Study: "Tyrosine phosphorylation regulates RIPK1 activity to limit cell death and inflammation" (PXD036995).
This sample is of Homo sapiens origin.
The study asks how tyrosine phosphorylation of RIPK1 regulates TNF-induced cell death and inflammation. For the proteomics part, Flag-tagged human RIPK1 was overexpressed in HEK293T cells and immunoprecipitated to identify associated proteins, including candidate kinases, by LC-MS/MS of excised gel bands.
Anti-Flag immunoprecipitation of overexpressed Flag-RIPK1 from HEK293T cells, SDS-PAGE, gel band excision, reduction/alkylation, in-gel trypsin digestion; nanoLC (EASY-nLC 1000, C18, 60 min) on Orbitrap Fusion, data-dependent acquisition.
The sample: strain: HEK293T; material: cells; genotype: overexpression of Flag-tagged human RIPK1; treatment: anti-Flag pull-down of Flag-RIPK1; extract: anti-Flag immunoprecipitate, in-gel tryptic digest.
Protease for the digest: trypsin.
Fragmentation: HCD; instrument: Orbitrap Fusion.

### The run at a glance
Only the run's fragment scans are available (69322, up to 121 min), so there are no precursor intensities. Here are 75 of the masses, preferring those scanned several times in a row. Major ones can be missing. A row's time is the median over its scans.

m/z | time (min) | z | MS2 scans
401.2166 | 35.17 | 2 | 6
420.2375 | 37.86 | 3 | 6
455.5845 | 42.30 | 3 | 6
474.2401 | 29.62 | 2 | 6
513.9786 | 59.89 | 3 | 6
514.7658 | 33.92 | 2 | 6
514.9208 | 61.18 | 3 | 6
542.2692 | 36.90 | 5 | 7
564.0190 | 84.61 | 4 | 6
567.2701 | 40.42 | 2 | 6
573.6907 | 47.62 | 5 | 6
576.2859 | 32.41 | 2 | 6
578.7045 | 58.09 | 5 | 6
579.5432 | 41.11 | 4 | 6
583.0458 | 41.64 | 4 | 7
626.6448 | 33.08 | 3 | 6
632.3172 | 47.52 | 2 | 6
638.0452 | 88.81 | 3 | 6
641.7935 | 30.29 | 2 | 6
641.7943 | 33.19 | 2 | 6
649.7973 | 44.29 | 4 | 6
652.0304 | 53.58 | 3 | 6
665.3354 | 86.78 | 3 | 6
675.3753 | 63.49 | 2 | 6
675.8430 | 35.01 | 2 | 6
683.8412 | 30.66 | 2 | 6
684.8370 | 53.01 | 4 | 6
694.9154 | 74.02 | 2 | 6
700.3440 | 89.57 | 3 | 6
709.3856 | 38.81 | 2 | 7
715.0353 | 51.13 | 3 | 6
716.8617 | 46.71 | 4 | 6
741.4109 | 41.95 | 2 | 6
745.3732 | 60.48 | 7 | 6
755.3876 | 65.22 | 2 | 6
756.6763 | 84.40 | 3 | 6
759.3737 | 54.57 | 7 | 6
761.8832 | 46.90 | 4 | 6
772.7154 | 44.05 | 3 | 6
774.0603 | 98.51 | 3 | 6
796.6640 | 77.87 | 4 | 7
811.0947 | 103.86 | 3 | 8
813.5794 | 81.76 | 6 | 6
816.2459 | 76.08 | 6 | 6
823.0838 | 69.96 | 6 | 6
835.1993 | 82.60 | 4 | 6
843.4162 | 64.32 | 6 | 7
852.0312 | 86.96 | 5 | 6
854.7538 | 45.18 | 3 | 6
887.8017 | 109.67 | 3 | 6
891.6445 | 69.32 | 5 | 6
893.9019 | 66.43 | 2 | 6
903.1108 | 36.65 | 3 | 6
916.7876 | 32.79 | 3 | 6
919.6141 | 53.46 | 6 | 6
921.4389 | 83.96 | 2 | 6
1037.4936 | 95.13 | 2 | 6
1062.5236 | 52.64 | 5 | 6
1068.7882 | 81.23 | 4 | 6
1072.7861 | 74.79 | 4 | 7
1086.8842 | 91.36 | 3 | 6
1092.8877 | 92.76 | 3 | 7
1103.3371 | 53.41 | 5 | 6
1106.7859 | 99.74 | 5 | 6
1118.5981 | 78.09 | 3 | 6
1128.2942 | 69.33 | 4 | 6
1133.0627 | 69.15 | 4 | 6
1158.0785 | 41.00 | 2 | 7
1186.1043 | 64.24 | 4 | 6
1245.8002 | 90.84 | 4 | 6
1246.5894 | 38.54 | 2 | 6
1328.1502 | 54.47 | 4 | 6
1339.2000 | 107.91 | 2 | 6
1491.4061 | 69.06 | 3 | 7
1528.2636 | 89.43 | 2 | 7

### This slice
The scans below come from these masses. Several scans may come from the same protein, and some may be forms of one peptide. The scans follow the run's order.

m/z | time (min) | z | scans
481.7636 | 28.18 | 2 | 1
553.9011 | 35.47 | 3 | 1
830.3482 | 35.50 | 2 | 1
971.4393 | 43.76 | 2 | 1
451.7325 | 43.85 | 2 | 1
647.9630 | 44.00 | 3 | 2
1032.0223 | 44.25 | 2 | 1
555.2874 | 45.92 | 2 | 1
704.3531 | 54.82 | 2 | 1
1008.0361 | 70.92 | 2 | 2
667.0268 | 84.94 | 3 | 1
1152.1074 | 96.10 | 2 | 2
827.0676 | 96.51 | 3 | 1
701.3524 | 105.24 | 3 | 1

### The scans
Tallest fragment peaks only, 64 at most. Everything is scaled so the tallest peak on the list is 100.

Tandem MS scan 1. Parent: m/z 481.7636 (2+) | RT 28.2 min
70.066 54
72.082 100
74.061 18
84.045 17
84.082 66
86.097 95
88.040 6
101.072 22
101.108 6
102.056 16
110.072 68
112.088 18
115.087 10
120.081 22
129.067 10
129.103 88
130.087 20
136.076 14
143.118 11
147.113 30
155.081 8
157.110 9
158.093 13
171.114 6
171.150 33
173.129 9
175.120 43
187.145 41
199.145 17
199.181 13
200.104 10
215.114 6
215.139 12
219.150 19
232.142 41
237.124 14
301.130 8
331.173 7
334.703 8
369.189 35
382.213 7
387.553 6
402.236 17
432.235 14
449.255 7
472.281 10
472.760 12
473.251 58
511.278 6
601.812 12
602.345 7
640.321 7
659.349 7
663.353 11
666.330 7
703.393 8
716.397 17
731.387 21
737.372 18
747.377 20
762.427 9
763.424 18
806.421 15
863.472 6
Candidate sequences:
  RFVQAEGR, secure
Protein: Tumor necrosis factor receptor type 1-associated DEATH domain protein (TRADD, Q15628)
Peak assignments:
* 175.120 = y1
* 232.142 = y2
* 659.349 = y6
* 806.421 = y7
* 602.345 = b5
* 731.387 = b6
* 157.110 = y1-H2O
* 158.093 = y1-NH3
* 215.114 = y2-NH3
* 703.393 = a6
* 472.760 = parent-H2O^2
* 473.251 = parent-NH3^2
* 72.082 = imm V
* 84.045 = imm E-H2O
* 101.072 = imm Q
* 102.056 = imm E
* 112.088 = imm R-NH3
* 120.081 = imm F

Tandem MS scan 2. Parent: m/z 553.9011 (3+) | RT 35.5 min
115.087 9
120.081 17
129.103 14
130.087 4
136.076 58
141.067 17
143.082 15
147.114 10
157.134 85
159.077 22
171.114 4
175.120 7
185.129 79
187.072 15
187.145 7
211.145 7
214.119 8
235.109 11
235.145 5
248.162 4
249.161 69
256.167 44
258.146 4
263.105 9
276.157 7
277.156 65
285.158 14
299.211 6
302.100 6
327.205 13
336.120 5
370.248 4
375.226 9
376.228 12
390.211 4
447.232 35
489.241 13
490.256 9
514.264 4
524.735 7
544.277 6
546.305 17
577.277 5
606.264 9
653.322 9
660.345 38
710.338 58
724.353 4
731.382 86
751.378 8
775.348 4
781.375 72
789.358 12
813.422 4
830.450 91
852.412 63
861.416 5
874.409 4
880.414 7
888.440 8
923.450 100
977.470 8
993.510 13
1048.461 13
Candidate sequences:
  GEDFYC[+57.0215]VTC[+71.0371]HETK, uncertain
Protein: Isoform 1 of Four and a half LIM domains protein 1 (FHL1, Q13642-1) (or a close relative), if the peptide is right
Peak assignments:
* 147.114 = y1
* 248.162 = y2
* 514.264 = y4
* 789.358 = y6
* 888.440 = y7
* 1048.461 = y8
* 524.735 = y8^2
* 606.264 = y9^2
* 187.072 = b2
* 302.100 = b3
* 129.103 = y1-H2O
* 130.087 = y1-NH3
* 159.077 = a2
* 120.081 = imm F
* 136.076 = imm Y

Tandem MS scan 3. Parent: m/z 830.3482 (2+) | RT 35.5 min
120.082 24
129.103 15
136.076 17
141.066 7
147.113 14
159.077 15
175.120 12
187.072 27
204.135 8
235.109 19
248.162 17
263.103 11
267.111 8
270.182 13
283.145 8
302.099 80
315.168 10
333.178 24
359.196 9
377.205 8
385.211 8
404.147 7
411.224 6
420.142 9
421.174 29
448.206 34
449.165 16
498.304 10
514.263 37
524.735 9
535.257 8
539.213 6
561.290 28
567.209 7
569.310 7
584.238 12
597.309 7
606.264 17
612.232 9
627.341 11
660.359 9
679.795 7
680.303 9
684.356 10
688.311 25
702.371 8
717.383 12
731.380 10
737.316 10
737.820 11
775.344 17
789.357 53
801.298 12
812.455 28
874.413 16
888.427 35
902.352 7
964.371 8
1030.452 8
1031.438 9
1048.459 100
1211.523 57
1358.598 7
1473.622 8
Candidate sequences:
  GEDFYC[+57.0215]VTC[+71.0371]HETK, probable
Protein: Isoform 1 of Four and a half LIM domains protein 1 (FHL1, Q13642-1) (or a close relative)
Peak assignments:
* 147.113 = y1
* 248.162 = y2
* 377.205 = y3
* 514.263 = y4
* 688.311 = y5
* 789.357 = y6
* 888.427 = y7
* 1048.459 = y8
* 524.735 = y8^2
* 1211.523 = y9
* 606.264 = y9^2
* 1358.598 = y10
* 679.795 = y10^2
* 1473.622 = y11
* 737.316 = y11^2
* 187.072 = b2
* 302.099 = b3
* 449.165 = b4
* 612.232 = b5
* 129.103 = y1-H2O
* 359.196 = y3-H2O
* 1030.452 = y8-H2O
* 1031.438 = y8-NH3
* 159.077 = a2
* 421.174 = a4
* 584.238 = a5
* 235.109 = internal DF-CO
* 263.103 = internal DF
* 267.111 = internal HE
* 120.082 = imm F
* 136.076 = imm Y
* 680.303 = y10^2 M+1
* 737.820 = y11^2 M+1

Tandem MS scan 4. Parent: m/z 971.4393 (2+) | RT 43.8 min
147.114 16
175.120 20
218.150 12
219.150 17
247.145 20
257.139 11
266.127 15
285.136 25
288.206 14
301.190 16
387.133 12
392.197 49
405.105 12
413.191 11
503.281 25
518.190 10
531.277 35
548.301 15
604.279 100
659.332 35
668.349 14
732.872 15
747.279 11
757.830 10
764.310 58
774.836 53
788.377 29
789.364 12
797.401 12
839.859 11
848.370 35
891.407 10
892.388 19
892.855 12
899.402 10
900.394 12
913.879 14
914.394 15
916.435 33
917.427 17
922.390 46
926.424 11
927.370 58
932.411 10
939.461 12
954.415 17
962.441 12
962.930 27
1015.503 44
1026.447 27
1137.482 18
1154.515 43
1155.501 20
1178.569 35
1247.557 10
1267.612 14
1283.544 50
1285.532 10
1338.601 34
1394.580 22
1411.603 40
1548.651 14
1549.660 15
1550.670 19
Candidate sequences:
  FVFHQEQVYC[+57.0215]PDC[+71.0371]AK, probable
Protein: Isoform 1 of Four and a half LIM domains protein 1 (FHL1, Q13642-1) (or a close relative)
Peak assignments:
* 147.114 = y1
* 218.150 = y2
* 392.197 = y3
* 604.279 = y5
* 764.310 = y6
* 927.370 = y7
* 1026.447 = y8
* 1283.544 = y10
* 1411.603 = y11
* 1548.651 = y12
* 774.836 = y12^2
* 848.370 = y13^2
* 247.145 = b2
* 531.277 = b4
* 659.332 = b5
* 788.377 = b6
* 916.435 = b7
* 1015.503 = b8
* 1178.569 = b9
* 1338.601 = b10
* 1550.670 = b12
* 747.279 = y6-NH3
* 1137.482 = y9-NH3
* 1394.580 = y11-NH3
* 839.859 = y13-NH3^2
* 899.402 = b7-NH3
* 219.150 = a2
* 503.281 = a4
* 962.441 = parent-H2O^2
* 962.930 = parent-NH3^2
* 257.139 = internal FH-CO
* 266.127 = internal HQ
* 285.136 = internal FH
* 387.133 = internal PDC[+71.0371]
* 1549.660 = y12 M+1

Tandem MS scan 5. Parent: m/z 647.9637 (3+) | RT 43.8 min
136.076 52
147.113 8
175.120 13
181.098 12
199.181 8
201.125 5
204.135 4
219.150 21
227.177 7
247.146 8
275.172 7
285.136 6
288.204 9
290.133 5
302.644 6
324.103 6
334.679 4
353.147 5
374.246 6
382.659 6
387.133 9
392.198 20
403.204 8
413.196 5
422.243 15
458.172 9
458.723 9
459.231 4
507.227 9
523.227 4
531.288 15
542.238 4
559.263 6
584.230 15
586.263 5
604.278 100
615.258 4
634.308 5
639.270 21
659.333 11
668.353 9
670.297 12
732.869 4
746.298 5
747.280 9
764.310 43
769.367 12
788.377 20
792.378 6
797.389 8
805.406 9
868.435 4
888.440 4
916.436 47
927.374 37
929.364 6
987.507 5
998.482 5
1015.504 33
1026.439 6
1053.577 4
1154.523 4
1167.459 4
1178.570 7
The same neutral mass as scan 4, in a different charge state and at about the same time. The peaks in common include that scan's b8, b9, y1, y3, y5, y6, y7 and y8.
Candidate sequences:
  FVFHQEQVYC[+57.0215]PDC[+71.0371]AK, favoured
Protein: Isoform 1 of Four and a half LIM domains protein 1 (FHL1, Q13642-1) (or a close relative), if the peptide is right
Peak assignments:
* 147.113 = y1
* 392.198 = y3
* 507.227 = y4
* 604.278 = y5
* 302.644 = y5^2
* 764.310 = y6
* 382.659 = y6^2
* 927.374 = y7
* 1026.439 = y8
* 247.146 = b2
* 659.333 = b5
* 788.377 = b6
* 916.436 = b7
* 458.723 = b7^2
* 1015.504 = b8
* 1178.570 = b9
* 201.125 = y2-NH3
* 586.263 = y5-H2O
* 746.298 = y6-H2O
* 747.280 = y6-NH3
* 998.482 = b8-NH3
* 219.150 = a2
* 888.440 = a7
* 987.507 = a8
* 285.136 = internal FH
* 324.103 = internal YC[+57.0215]
* 387.133 = internal PDC[+71.0371]
* 413.196 = internal FHQ
* 458.172 = internal PDC[+71.0371]A
* 523.227 = internal HQEQ
* 542.238 = internal FHQE
* 136.076 = imm Y

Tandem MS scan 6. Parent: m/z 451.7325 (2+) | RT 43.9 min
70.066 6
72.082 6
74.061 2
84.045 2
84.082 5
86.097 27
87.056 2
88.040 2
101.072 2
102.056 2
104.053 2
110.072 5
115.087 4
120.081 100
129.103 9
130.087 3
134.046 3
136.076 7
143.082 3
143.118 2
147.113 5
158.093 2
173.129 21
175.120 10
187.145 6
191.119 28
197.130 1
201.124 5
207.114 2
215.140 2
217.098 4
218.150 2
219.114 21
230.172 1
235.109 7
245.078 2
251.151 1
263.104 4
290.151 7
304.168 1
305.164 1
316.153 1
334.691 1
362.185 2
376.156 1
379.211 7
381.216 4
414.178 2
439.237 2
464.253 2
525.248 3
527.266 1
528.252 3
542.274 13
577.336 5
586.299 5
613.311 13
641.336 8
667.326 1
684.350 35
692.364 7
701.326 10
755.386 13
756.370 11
Candidate sequences:
  FAAAYGFR, secure
Protein: Nuclear prelamin A recognition factor (NARF, Q9UHQ1)
Peak assignments:
* 175.120 = y1
* 379.211 = y3
* 542.274 = y4
* 613.311 = y5
* 684.350 = y6
* 755.386 = y7
* 219.114 = b2
* 290.151 = b3
* 158.093 = y1-NH3
* 305.164 = y2-NH3
* 362.185 = y3-NH3
* 525.248 = y4-NH3
* 667.326 = y6-NH3
* 191.119 = a2
* 115.087 = internal AA-CO
* 143.082 = internal AA
* 207.114 = internal AY-CO
* 235.109 = internal AY
* 120.081 = imm F
* 136.076 = imm Y

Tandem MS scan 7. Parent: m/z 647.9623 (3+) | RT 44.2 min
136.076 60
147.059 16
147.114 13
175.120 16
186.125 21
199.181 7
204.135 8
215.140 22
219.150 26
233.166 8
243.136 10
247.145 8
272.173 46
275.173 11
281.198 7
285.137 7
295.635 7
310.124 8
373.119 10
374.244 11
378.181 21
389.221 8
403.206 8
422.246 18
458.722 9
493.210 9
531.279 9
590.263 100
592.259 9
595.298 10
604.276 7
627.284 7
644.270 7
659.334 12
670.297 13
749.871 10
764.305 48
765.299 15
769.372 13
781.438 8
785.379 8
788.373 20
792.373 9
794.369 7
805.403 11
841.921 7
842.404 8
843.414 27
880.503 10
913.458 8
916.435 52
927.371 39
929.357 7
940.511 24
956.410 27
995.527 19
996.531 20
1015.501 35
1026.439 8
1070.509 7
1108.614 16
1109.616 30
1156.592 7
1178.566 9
The same neutral mass as scan 4, at another charge and at about the same time. A modification may sit on another residue here, which would move the fragments between the two sites. Recurring here: scan 4's b6, b7, b8, b9, y1, y6, y7 and y8.
Candidate sequences:
  FVFHQEQVYC[+71.0371]PDC[+57.0215]AK, probable
Protein: Isoform 1 of Four and a half LIM domains protein 1 (FHL1, Q13642-1) (or a close relative)
Peak assignments:
* 147.114 = y1
* 378.181 = y3
* 493.210 = y4
* 590.263 = y5
* 295.635 = y5^2
* 764.305 = y6
* 927.371 = y7
* 1026.439 = y8
* 247.145 = b2
* 531.279 = b4
* 659.334 = b5
* 788.373 = b6
* 916.435 = b7
* 458.722 = b7^2
* 1015.501 = b8
* 1178.566 = b9
* 219.150 = a2
* 285.137 = internal FH
* 373.119 = internal PDC[+57.0215]
* 136.076 = imm Y

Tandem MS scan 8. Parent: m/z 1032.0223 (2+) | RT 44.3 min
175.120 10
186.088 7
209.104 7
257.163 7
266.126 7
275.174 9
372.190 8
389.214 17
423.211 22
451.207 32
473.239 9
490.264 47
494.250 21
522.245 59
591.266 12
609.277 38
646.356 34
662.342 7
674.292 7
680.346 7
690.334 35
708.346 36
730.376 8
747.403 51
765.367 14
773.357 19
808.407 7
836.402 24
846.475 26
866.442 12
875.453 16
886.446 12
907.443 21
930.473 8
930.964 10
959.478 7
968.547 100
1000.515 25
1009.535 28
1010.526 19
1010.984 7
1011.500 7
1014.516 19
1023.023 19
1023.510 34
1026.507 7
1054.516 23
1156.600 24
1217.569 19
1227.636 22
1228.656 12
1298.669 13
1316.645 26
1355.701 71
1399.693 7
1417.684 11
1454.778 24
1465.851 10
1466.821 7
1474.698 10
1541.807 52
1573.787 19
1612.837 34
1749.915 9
Candidate sequences:
  GQQHASVGAAFYVTGVTNQK, secure
Protein: Angiomotin (AMOT, Q4VCS5)
Peak assignments:
* 275.174 = y2
* 389.214 = y3
* 490.264 = y4
* 646.356 = y6
* 747.403 = y7
* 846.475 = y8
* 1009.535 = y9
* 1156.600 = y10
* 1227.636 = y11
* 1298.669 = y12
* 1355.701 = y13
* 1454.778 = y14
* 1541.807 = y15
* 1612.837 = y16
* 1749.915 = y17
* 875.453 = y17^2
* 186.088 = b2
* 451.207 = b4
* 522.245 = b5
* 609.277 = b6
* 708.346 = b7
* 765.367 = b8
* 836.402 = b9
* 907.443 = b10
* 1054.516 = b11
* 1217.569 = b12
* 1316.645 = b13
* 1417.684 = b14
* 1474.698 = b15
* 1573.787 = b16
* 257.163 = y2-H2O
* 372.190 = y3-NH3
* 473.239 = y4-NH3
* 730.376 = y7-NH3
* 866.442 = y17-H2O^2
* 930.473 = y18-H2O^2
* 930.964 = y18-NH3^2
* 591.266 = b6-H2O
* 690.334 = b7-H2O
* 1399.693 = b14-H2O
* 423.211 = a4
* 494.250 = a5
* 680.346 = a7
* 808.407 = a9
* 1023.023 = parent-H2O^2
* 1023.510 = parent-NH3^2
* 209.104 = internal HA
* 266.126 = internal QH

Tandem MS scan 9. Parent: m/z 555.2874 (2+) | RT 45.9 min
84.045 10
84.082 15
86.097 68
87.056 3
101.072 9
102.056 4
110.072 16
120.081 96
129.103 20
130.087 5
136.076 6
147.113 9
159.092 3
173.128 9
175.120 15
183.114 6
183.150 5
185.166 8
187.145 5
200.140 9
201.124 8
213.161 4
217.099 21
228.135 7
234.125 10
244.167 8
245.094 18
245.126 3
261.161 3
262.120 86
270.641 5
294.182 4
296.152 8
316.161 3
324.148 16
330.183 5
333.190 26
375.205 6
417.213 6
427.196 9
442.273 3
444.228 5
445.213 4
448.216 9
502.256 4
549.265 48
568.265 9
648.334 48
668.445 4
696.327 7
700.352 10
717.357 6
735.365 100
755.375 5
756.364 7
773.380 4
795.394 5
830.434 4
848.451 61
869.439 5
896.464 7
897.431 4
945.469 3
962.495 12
Candidate sequences:
  FNLSVTDASR, secure
Protein: Nuclear prelamin A recognition factor (NARF, Q9UHQ1)
Peak assignments:
* 175.120 = y1
* 333.190 = y3
* 448.216 = y4
* 549.265 = y5
* 648.334 = y6
* 735.365 = y7
* 848.451 = y8
* 962.495 = y9
* 262.120 = b2
* 375.205 = b3
* 245.126 = y2-NH3
* 316.161 = y3-NH3
* 717.357 = y7-H2O
* 830.434 = y8-H2O
* 945.469 = y9-NH3
* 245.094 = b2-NH3
* 444.228 = b4-H2O
* 445.213 = b4-NH3
* 234.125 = a2
* 173.128 = internal LS-CO
* 183.114 = internal LS-H2O
* 200.140 = internal NL-CO
* 201.124 = internal LS
* 228.135 = internal NL
* 86.097 = imm L/I
* 87.056 = imm N
* 120.081 = imm F

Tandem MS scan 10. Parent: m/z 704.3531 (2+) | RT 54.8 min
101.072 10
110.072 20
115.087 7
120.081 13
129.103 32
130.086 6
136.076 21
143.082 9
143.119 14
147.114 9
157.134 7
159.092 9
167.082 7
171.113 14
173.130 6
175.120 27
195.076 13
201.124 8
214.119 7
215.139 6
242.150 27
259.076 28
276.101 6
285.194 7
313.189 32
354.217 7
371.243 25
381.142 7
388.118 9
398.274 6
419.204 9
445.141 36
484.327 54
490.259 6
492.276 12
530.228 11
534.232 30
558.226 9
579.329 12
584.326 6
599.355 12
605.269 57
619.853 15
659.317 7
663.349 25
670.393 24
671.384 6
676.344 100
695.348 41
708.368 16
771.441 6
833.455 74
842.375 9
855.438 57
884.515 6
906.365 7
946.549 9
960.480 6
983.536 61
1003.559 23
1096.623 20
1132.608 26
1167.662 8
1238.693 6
Candidate sequences:
  QM[+15.9949]EGIYADIPVR, secure
Protein: Nuclear prelamin A recognition factor (NARF, Q9UHQ1)
Peak assignments:
* 175.120 = y1
* 371.243 = y3
* 484.327 = y4
* 599.355 = y5
* 670.393 = y6
* 833.455 = y7
* 946.549 = y8
* 1003.559 = y9
* 1132.608 = y10
* 276.101 = b2
* 354.217 = y3-NH3
* 259.076 = b2-NH3
* 388.118 = b3-NH3
* 445.141 = b4-NH3
* 558.226 = b5-NH3
* 906.365 = b8-H2O
* 101.072 = a1
* 695.348 = parent-H2O^2
* 136.076 = imm Y
Probably mixed in: GLAAIKFEGAIYR, 2+, precursor 704.91. Ions: b2 171.113, b3 242.150, b4 313.189, y5 579.329, y6 708.368, y7 855.438, y8 983.536, y9 1096.623, y10 1167.662, y11 1238.693

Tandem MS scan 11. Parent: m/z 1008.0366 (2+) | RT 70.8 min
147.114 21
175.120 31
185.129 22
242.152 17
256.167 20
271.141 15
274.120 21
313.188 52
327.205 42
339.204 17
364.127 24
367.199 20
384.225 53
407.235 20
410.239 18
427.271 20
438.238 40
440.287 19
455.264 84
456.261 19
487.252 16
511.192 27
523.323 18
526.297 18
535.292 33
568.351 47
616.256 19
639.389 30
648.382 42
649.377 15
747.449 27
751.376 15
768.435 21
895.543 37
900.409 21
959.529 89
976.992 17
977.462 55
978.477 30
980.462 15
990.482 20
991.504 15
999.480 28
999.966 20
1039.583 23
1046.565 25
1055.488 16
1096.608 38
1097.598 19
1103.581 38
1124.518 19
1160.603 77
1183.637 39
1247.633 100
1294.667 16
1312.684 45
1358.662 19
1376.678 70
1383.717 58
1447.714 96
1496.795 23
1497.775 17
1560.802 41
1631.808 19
Candidate sequences:
  ALQAALAESGGSPDVLQM[+15.9949]LK, secure
Protein: Tumor necrosis factor receptor type 1-associated DEATH domain protein (TRADD, Q15628)
Peak assignments:
* 147.114 = y1
* 407.235 = y3
* 535.292 = y4
* 648.382 = y5
* 747.449 = y6
* 959.529 = y8
* 1046.565 = y9
* 1103.581 = y10
* 1160.603 = y11
* 1247.633 = y12
* 1376.678 = y13
* 1447.714 = y14
* 1560.802 = y15
* 185.129 = b2
* 313.188 = b3
* 384.225 = b4
* 455.264 = b5
* 568.351 = b6
* 639.389 = b7
* 768.435 = b8
* 1039.583 = y10-CH4SO
* 1096.608 = y11-CH4SO
* 1183.637 = y12-CH4SO
* 1312.684 = y13-CH4SO
* 1358.662 = y13-H2O
* 1383.717 = y14-CH4SO
* 1496.795 = y15-CH4SO
* 367.199 = b4-NH3
* 438.238 = b5-NH3
* 427.271 = a5
* 242.152 = internal LQ
* 256.167 = internal AAL
* 271.141 = internal QAA
* 327.205 = internal AALA

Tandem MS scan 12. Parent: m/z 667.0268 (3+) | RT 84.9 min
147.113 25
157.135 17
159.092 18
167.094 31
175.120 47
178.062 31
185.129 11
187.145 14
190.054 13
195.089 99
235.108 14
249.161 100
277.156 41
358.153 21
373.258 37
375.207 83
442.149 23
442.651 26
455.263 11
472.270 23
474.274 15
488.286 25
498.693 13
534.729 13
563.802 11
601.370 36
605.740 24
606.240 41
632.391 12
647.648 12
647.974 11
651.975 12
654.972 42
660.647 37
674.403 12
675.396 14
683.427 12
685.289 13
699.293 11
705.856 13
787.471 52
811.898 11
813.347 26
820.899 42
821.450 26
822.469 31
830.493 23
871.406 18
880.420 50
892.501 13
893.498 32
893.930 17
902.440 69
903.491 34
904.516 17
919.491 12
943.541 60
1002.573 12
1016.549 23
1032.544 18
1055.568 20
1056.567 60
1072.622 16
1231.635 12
Relative to scan 11, this peptide measures about 16.00 Da lighter. The peaks in common include scan 11's b2, b5 and y1. Shifted by that mass: that scan's y8 to 943.541, y12 to 1231.635.
Candidate sequences:
  ALQAALAESGGSPDVLQMLK, probable
Protein: Tumor necrosis factor receptor type 1-associated DEATH domain protein (TRADD, Q15628)
Peak assignments:
* 147.113 = y1
* 943.541 = y8
* 472.270 = y8^2
* 1231.635 = y12
* 185.129 = b2
* 455.263 = b5
* 563.802 = y11-H2O^2
* 157.135 = a2

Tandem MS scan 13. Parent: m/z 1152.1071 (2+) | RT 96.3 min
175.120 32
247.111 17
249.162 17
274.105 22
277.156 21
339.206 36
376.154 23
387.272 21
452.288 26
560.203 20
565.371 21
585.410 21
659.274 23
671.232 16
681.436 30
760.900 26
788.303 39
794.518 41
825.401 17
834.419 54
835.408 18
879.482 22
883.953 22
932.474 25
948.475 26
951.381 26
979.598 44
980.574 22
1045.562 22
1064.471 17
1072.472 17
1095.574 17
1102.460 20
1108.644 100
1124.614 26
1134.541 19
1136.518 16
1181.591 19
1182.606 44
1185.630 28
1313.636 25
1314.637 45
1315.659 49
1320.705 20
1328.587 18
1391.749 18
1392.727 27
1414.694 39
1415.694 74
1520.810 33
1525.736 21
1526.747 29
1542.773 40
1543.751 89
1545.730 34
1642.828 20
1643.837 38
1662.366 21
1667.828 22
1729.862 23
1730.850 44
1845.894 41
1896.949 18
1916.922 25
Candidate sequences:
  KTPIQILGQEPDAEM[+15.9949]VEYLI, secure
Protein: Angiomotin (AMOT, Q4VCS5)
Peak assignments:
* 681.436 = b6
* 794.518 = b7
* 979.598 = b9
* 1108.644 = b10
* 1320.705 = b12
* 1391.749 = b13
* 1520.810 = b14
* 760.900 = b14^2
* 1667.828 = b15
* 834.419 = b15^2
* 883.953 = b16^2
* 948.475 = b17^2
* 1845.894 = y16-H2O
* 825.401 = b15-H2O^2
* 376.154 = internal EM[+15.9949]V
* 452.288 = internal PIQI
* 560.203 = internal PDAEM[+15.9949]
* 565.371 = internal PIQIL
* 659.274 = internal PDAEM[+15.9949]V
Probably mixed in: GESLADSVQTMSC[+57.0215]YADVVVLR, 2+, precursor 1150.56. Ions: y1 175.120, b3 274.105, y3 387.272, y5 585.410, y10 1181.591

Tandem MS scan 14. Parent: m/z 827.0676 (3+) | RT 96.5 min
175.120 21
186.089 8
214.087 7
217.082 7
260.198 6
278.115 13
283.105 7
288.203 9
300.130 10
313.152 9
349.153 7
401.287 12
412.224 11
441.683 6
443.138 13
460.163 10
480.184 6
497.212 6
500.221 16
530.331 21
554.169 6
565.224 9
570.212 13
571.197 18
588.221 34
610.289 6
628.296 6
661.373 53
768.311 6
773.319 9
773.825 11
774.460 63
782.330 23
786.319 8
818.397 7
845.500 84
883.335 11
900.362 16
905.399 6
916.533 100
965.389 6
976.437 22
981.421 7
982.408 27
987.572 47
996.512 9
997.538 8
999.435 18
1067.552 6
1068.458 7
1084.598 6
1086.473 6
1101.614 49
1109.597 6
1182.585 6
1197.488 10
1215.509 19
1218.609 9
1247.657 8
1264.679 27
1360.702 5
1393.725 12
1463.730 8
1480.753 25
Candidate sequences:
  QGNC[+57.0215]QPTNVSEYNAAALMELLR, secure
Protein: Angiomotin (AMOT, Q4VCS5)
Peak assignments:
* 175.120 = y1
* 288.203 = y2
* 401.287 = y3
* 530.331 = y4
* 661.373 = y5
* 774.460 = y6
* 845.500 = y7
* 916.533 = y8
* 987.572 = y9
* 1101.614 = y10
* 1264.679 = y11
* 1393.725 = y12
* 1480.753 = y13
* 186.089 = b2
* 300.130 = b3
* 460.163 = b4
* 588.221 = b5
* 786.319 = b7
* 900.362 = b8
* 999.435 = b9
* 1086.473 = b10
* 1215.509 = b11
* 1084.598 = y10-NH3
* 1247.657 = y11-NH3
* 1463.730 = y13-NH3
* 283.105 = b3-NH3
* 443.138 = b4-NH3
* 570.212 = b5-H2O
* 571.197 = b5-NH3
* 768.311 = b7-H2O
* 883.335 = b8-NH3
* 981.421 = b9-H2O
* 982.408 = b9-NH3
* 1068.458 = b10-H2O
* 1197.488 = b11-H2O
* 217.082 = internal SE
* 278.115 = internal YN
* 313.152 = internal PTN
* 349.153 = internal YNA
* 412.224 = internal PTNV
* 628.296 = internal PTNVSE

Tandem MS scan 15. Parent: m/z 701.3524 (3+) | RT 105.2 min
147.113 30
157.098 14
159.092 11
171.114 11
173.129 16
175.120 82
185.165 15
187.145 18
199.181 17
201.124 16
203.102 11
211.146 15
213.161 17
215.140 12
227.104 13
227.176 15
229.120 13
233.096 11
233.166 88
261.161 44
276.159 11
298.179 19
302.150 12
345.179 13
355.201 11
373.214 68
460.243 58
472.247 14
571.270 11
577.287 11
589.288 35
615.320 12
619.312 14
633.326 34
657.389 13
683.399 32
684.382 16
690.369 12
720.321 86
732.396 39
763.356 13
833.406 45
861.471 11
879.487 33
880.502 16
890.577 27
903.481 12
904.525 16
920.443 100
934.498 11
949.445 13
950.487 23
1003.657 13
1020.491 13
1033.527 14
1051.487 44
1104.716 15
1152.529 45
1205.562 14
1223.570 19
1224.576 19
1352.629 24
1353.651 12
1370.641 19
Candidate sequences:
  FLASDVVFATMSLMESPEK, secure
Protein: Cell division control protein 45 homolog (CDC45, O75419)
Peak assignments:
* 147.113 = y1
* 276.159 = y2
* 373.214 = y3
* 460.243 = y4
* 589.288 = y5
* 720.321 = y6
* 833.406 = y7
* 920.443 = y8
* 1051.487 = y9
* 1152.529 = y10
* 1223.570 = y11
* 1370.641 = y12
* 261.161 = b2
* 633.326 = b6
* 732.396 = b7
* 355.201 = y3-H2O
* 571.270 = y5-H2O
* 1205.562 = y11-H2O
* 1352.629 = y12-H2O
* 615.320 = b6-H2O
* 1033.527 = b10-H2O
* 233.166 = a2
* 173.129 = internal SL-CO
* 201.124 = internal SL
* 227.104 = internal PE
* 233.096 = internal TM
* 1224.576 = y11 M+1

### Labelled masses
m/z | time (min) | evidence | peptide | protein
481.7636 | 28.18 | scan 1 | RFVQAEGR | TRADD
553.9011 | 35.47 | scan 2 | GEDFYC[+57.0215]VTC[+71.0371]HETK (only a guess) | FHL1 (or a close relative), if the peptide is right
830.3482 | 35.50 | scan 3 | GEDFYC[+57.0215]VTC[+71.0371]HETK | FHL1 (or a close relative)
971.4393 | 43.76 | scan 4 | FVFHQEQVYC[+57.0215]PDC[+71.0371]AK | FHL1 (or a close relative)
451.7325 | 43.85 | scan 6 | FAAAYGFR | NARF
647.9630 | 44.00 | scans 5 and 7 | FVFHQEQVYC[+71.0371]PDC[+57.0215]AK | FHL1 (or a close relative)
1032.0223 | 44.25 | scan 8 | GQQHASVGAAFYVTGVTNQK | AMOT
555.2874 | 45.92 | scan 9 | FNLSVTDASR | NARF
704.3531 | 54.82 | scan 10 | QM[+15.9949]EGIYADIPVR | NARF
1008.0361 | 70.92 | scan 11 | ALQAALAESGGSPDVLQM[+15.9949]LK | TRADD
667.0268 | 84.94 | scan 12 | ALQAALAESGGSPDVLQMLK | TRADD
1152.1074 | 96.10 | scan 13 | KTPIQILGQEPDAEM[+15.9949]VEYLI | AMOT
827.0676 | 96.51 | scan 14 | QGNC[+57.0215]QPTNVSEYNAAALMELLR | AMOT
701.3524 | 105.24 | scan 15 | FLASDVVFATMSLMESPEK | CDC45

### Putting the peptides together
- Scans 1, 11 and 12: 2 peptides of Tumor necrosis factor receptor type 1-associated DEATH domain protein (TRADD, Q15628). These scans cover residues 44-63 and 271-278 of its 312 residues.
- Scans 3, 4 and 7: 2 peptides of Isoform 1 of Four and a half LIM domains protein 1 (FHL1, Q13642-1). These scans cover residues 145-157 and 264-278 of its 280 residues. Each could also come from a close relative. Scans 2 and 5 may belong here too.
- Scans 6, 9 and 10: 3 peptides of Nuclear prelamin A recognition factor (NARF, Q9UHQ1). These scans cover residues 110-119, 343-350 and 399-410 of its 456 residues.
- Scans 8, 13 and 14: 3 peptides of Angiomotin (AMOT, Q4VCS5). These scans cover residues 121-140, 644-665 and 1065-1084 of its 1084 residues.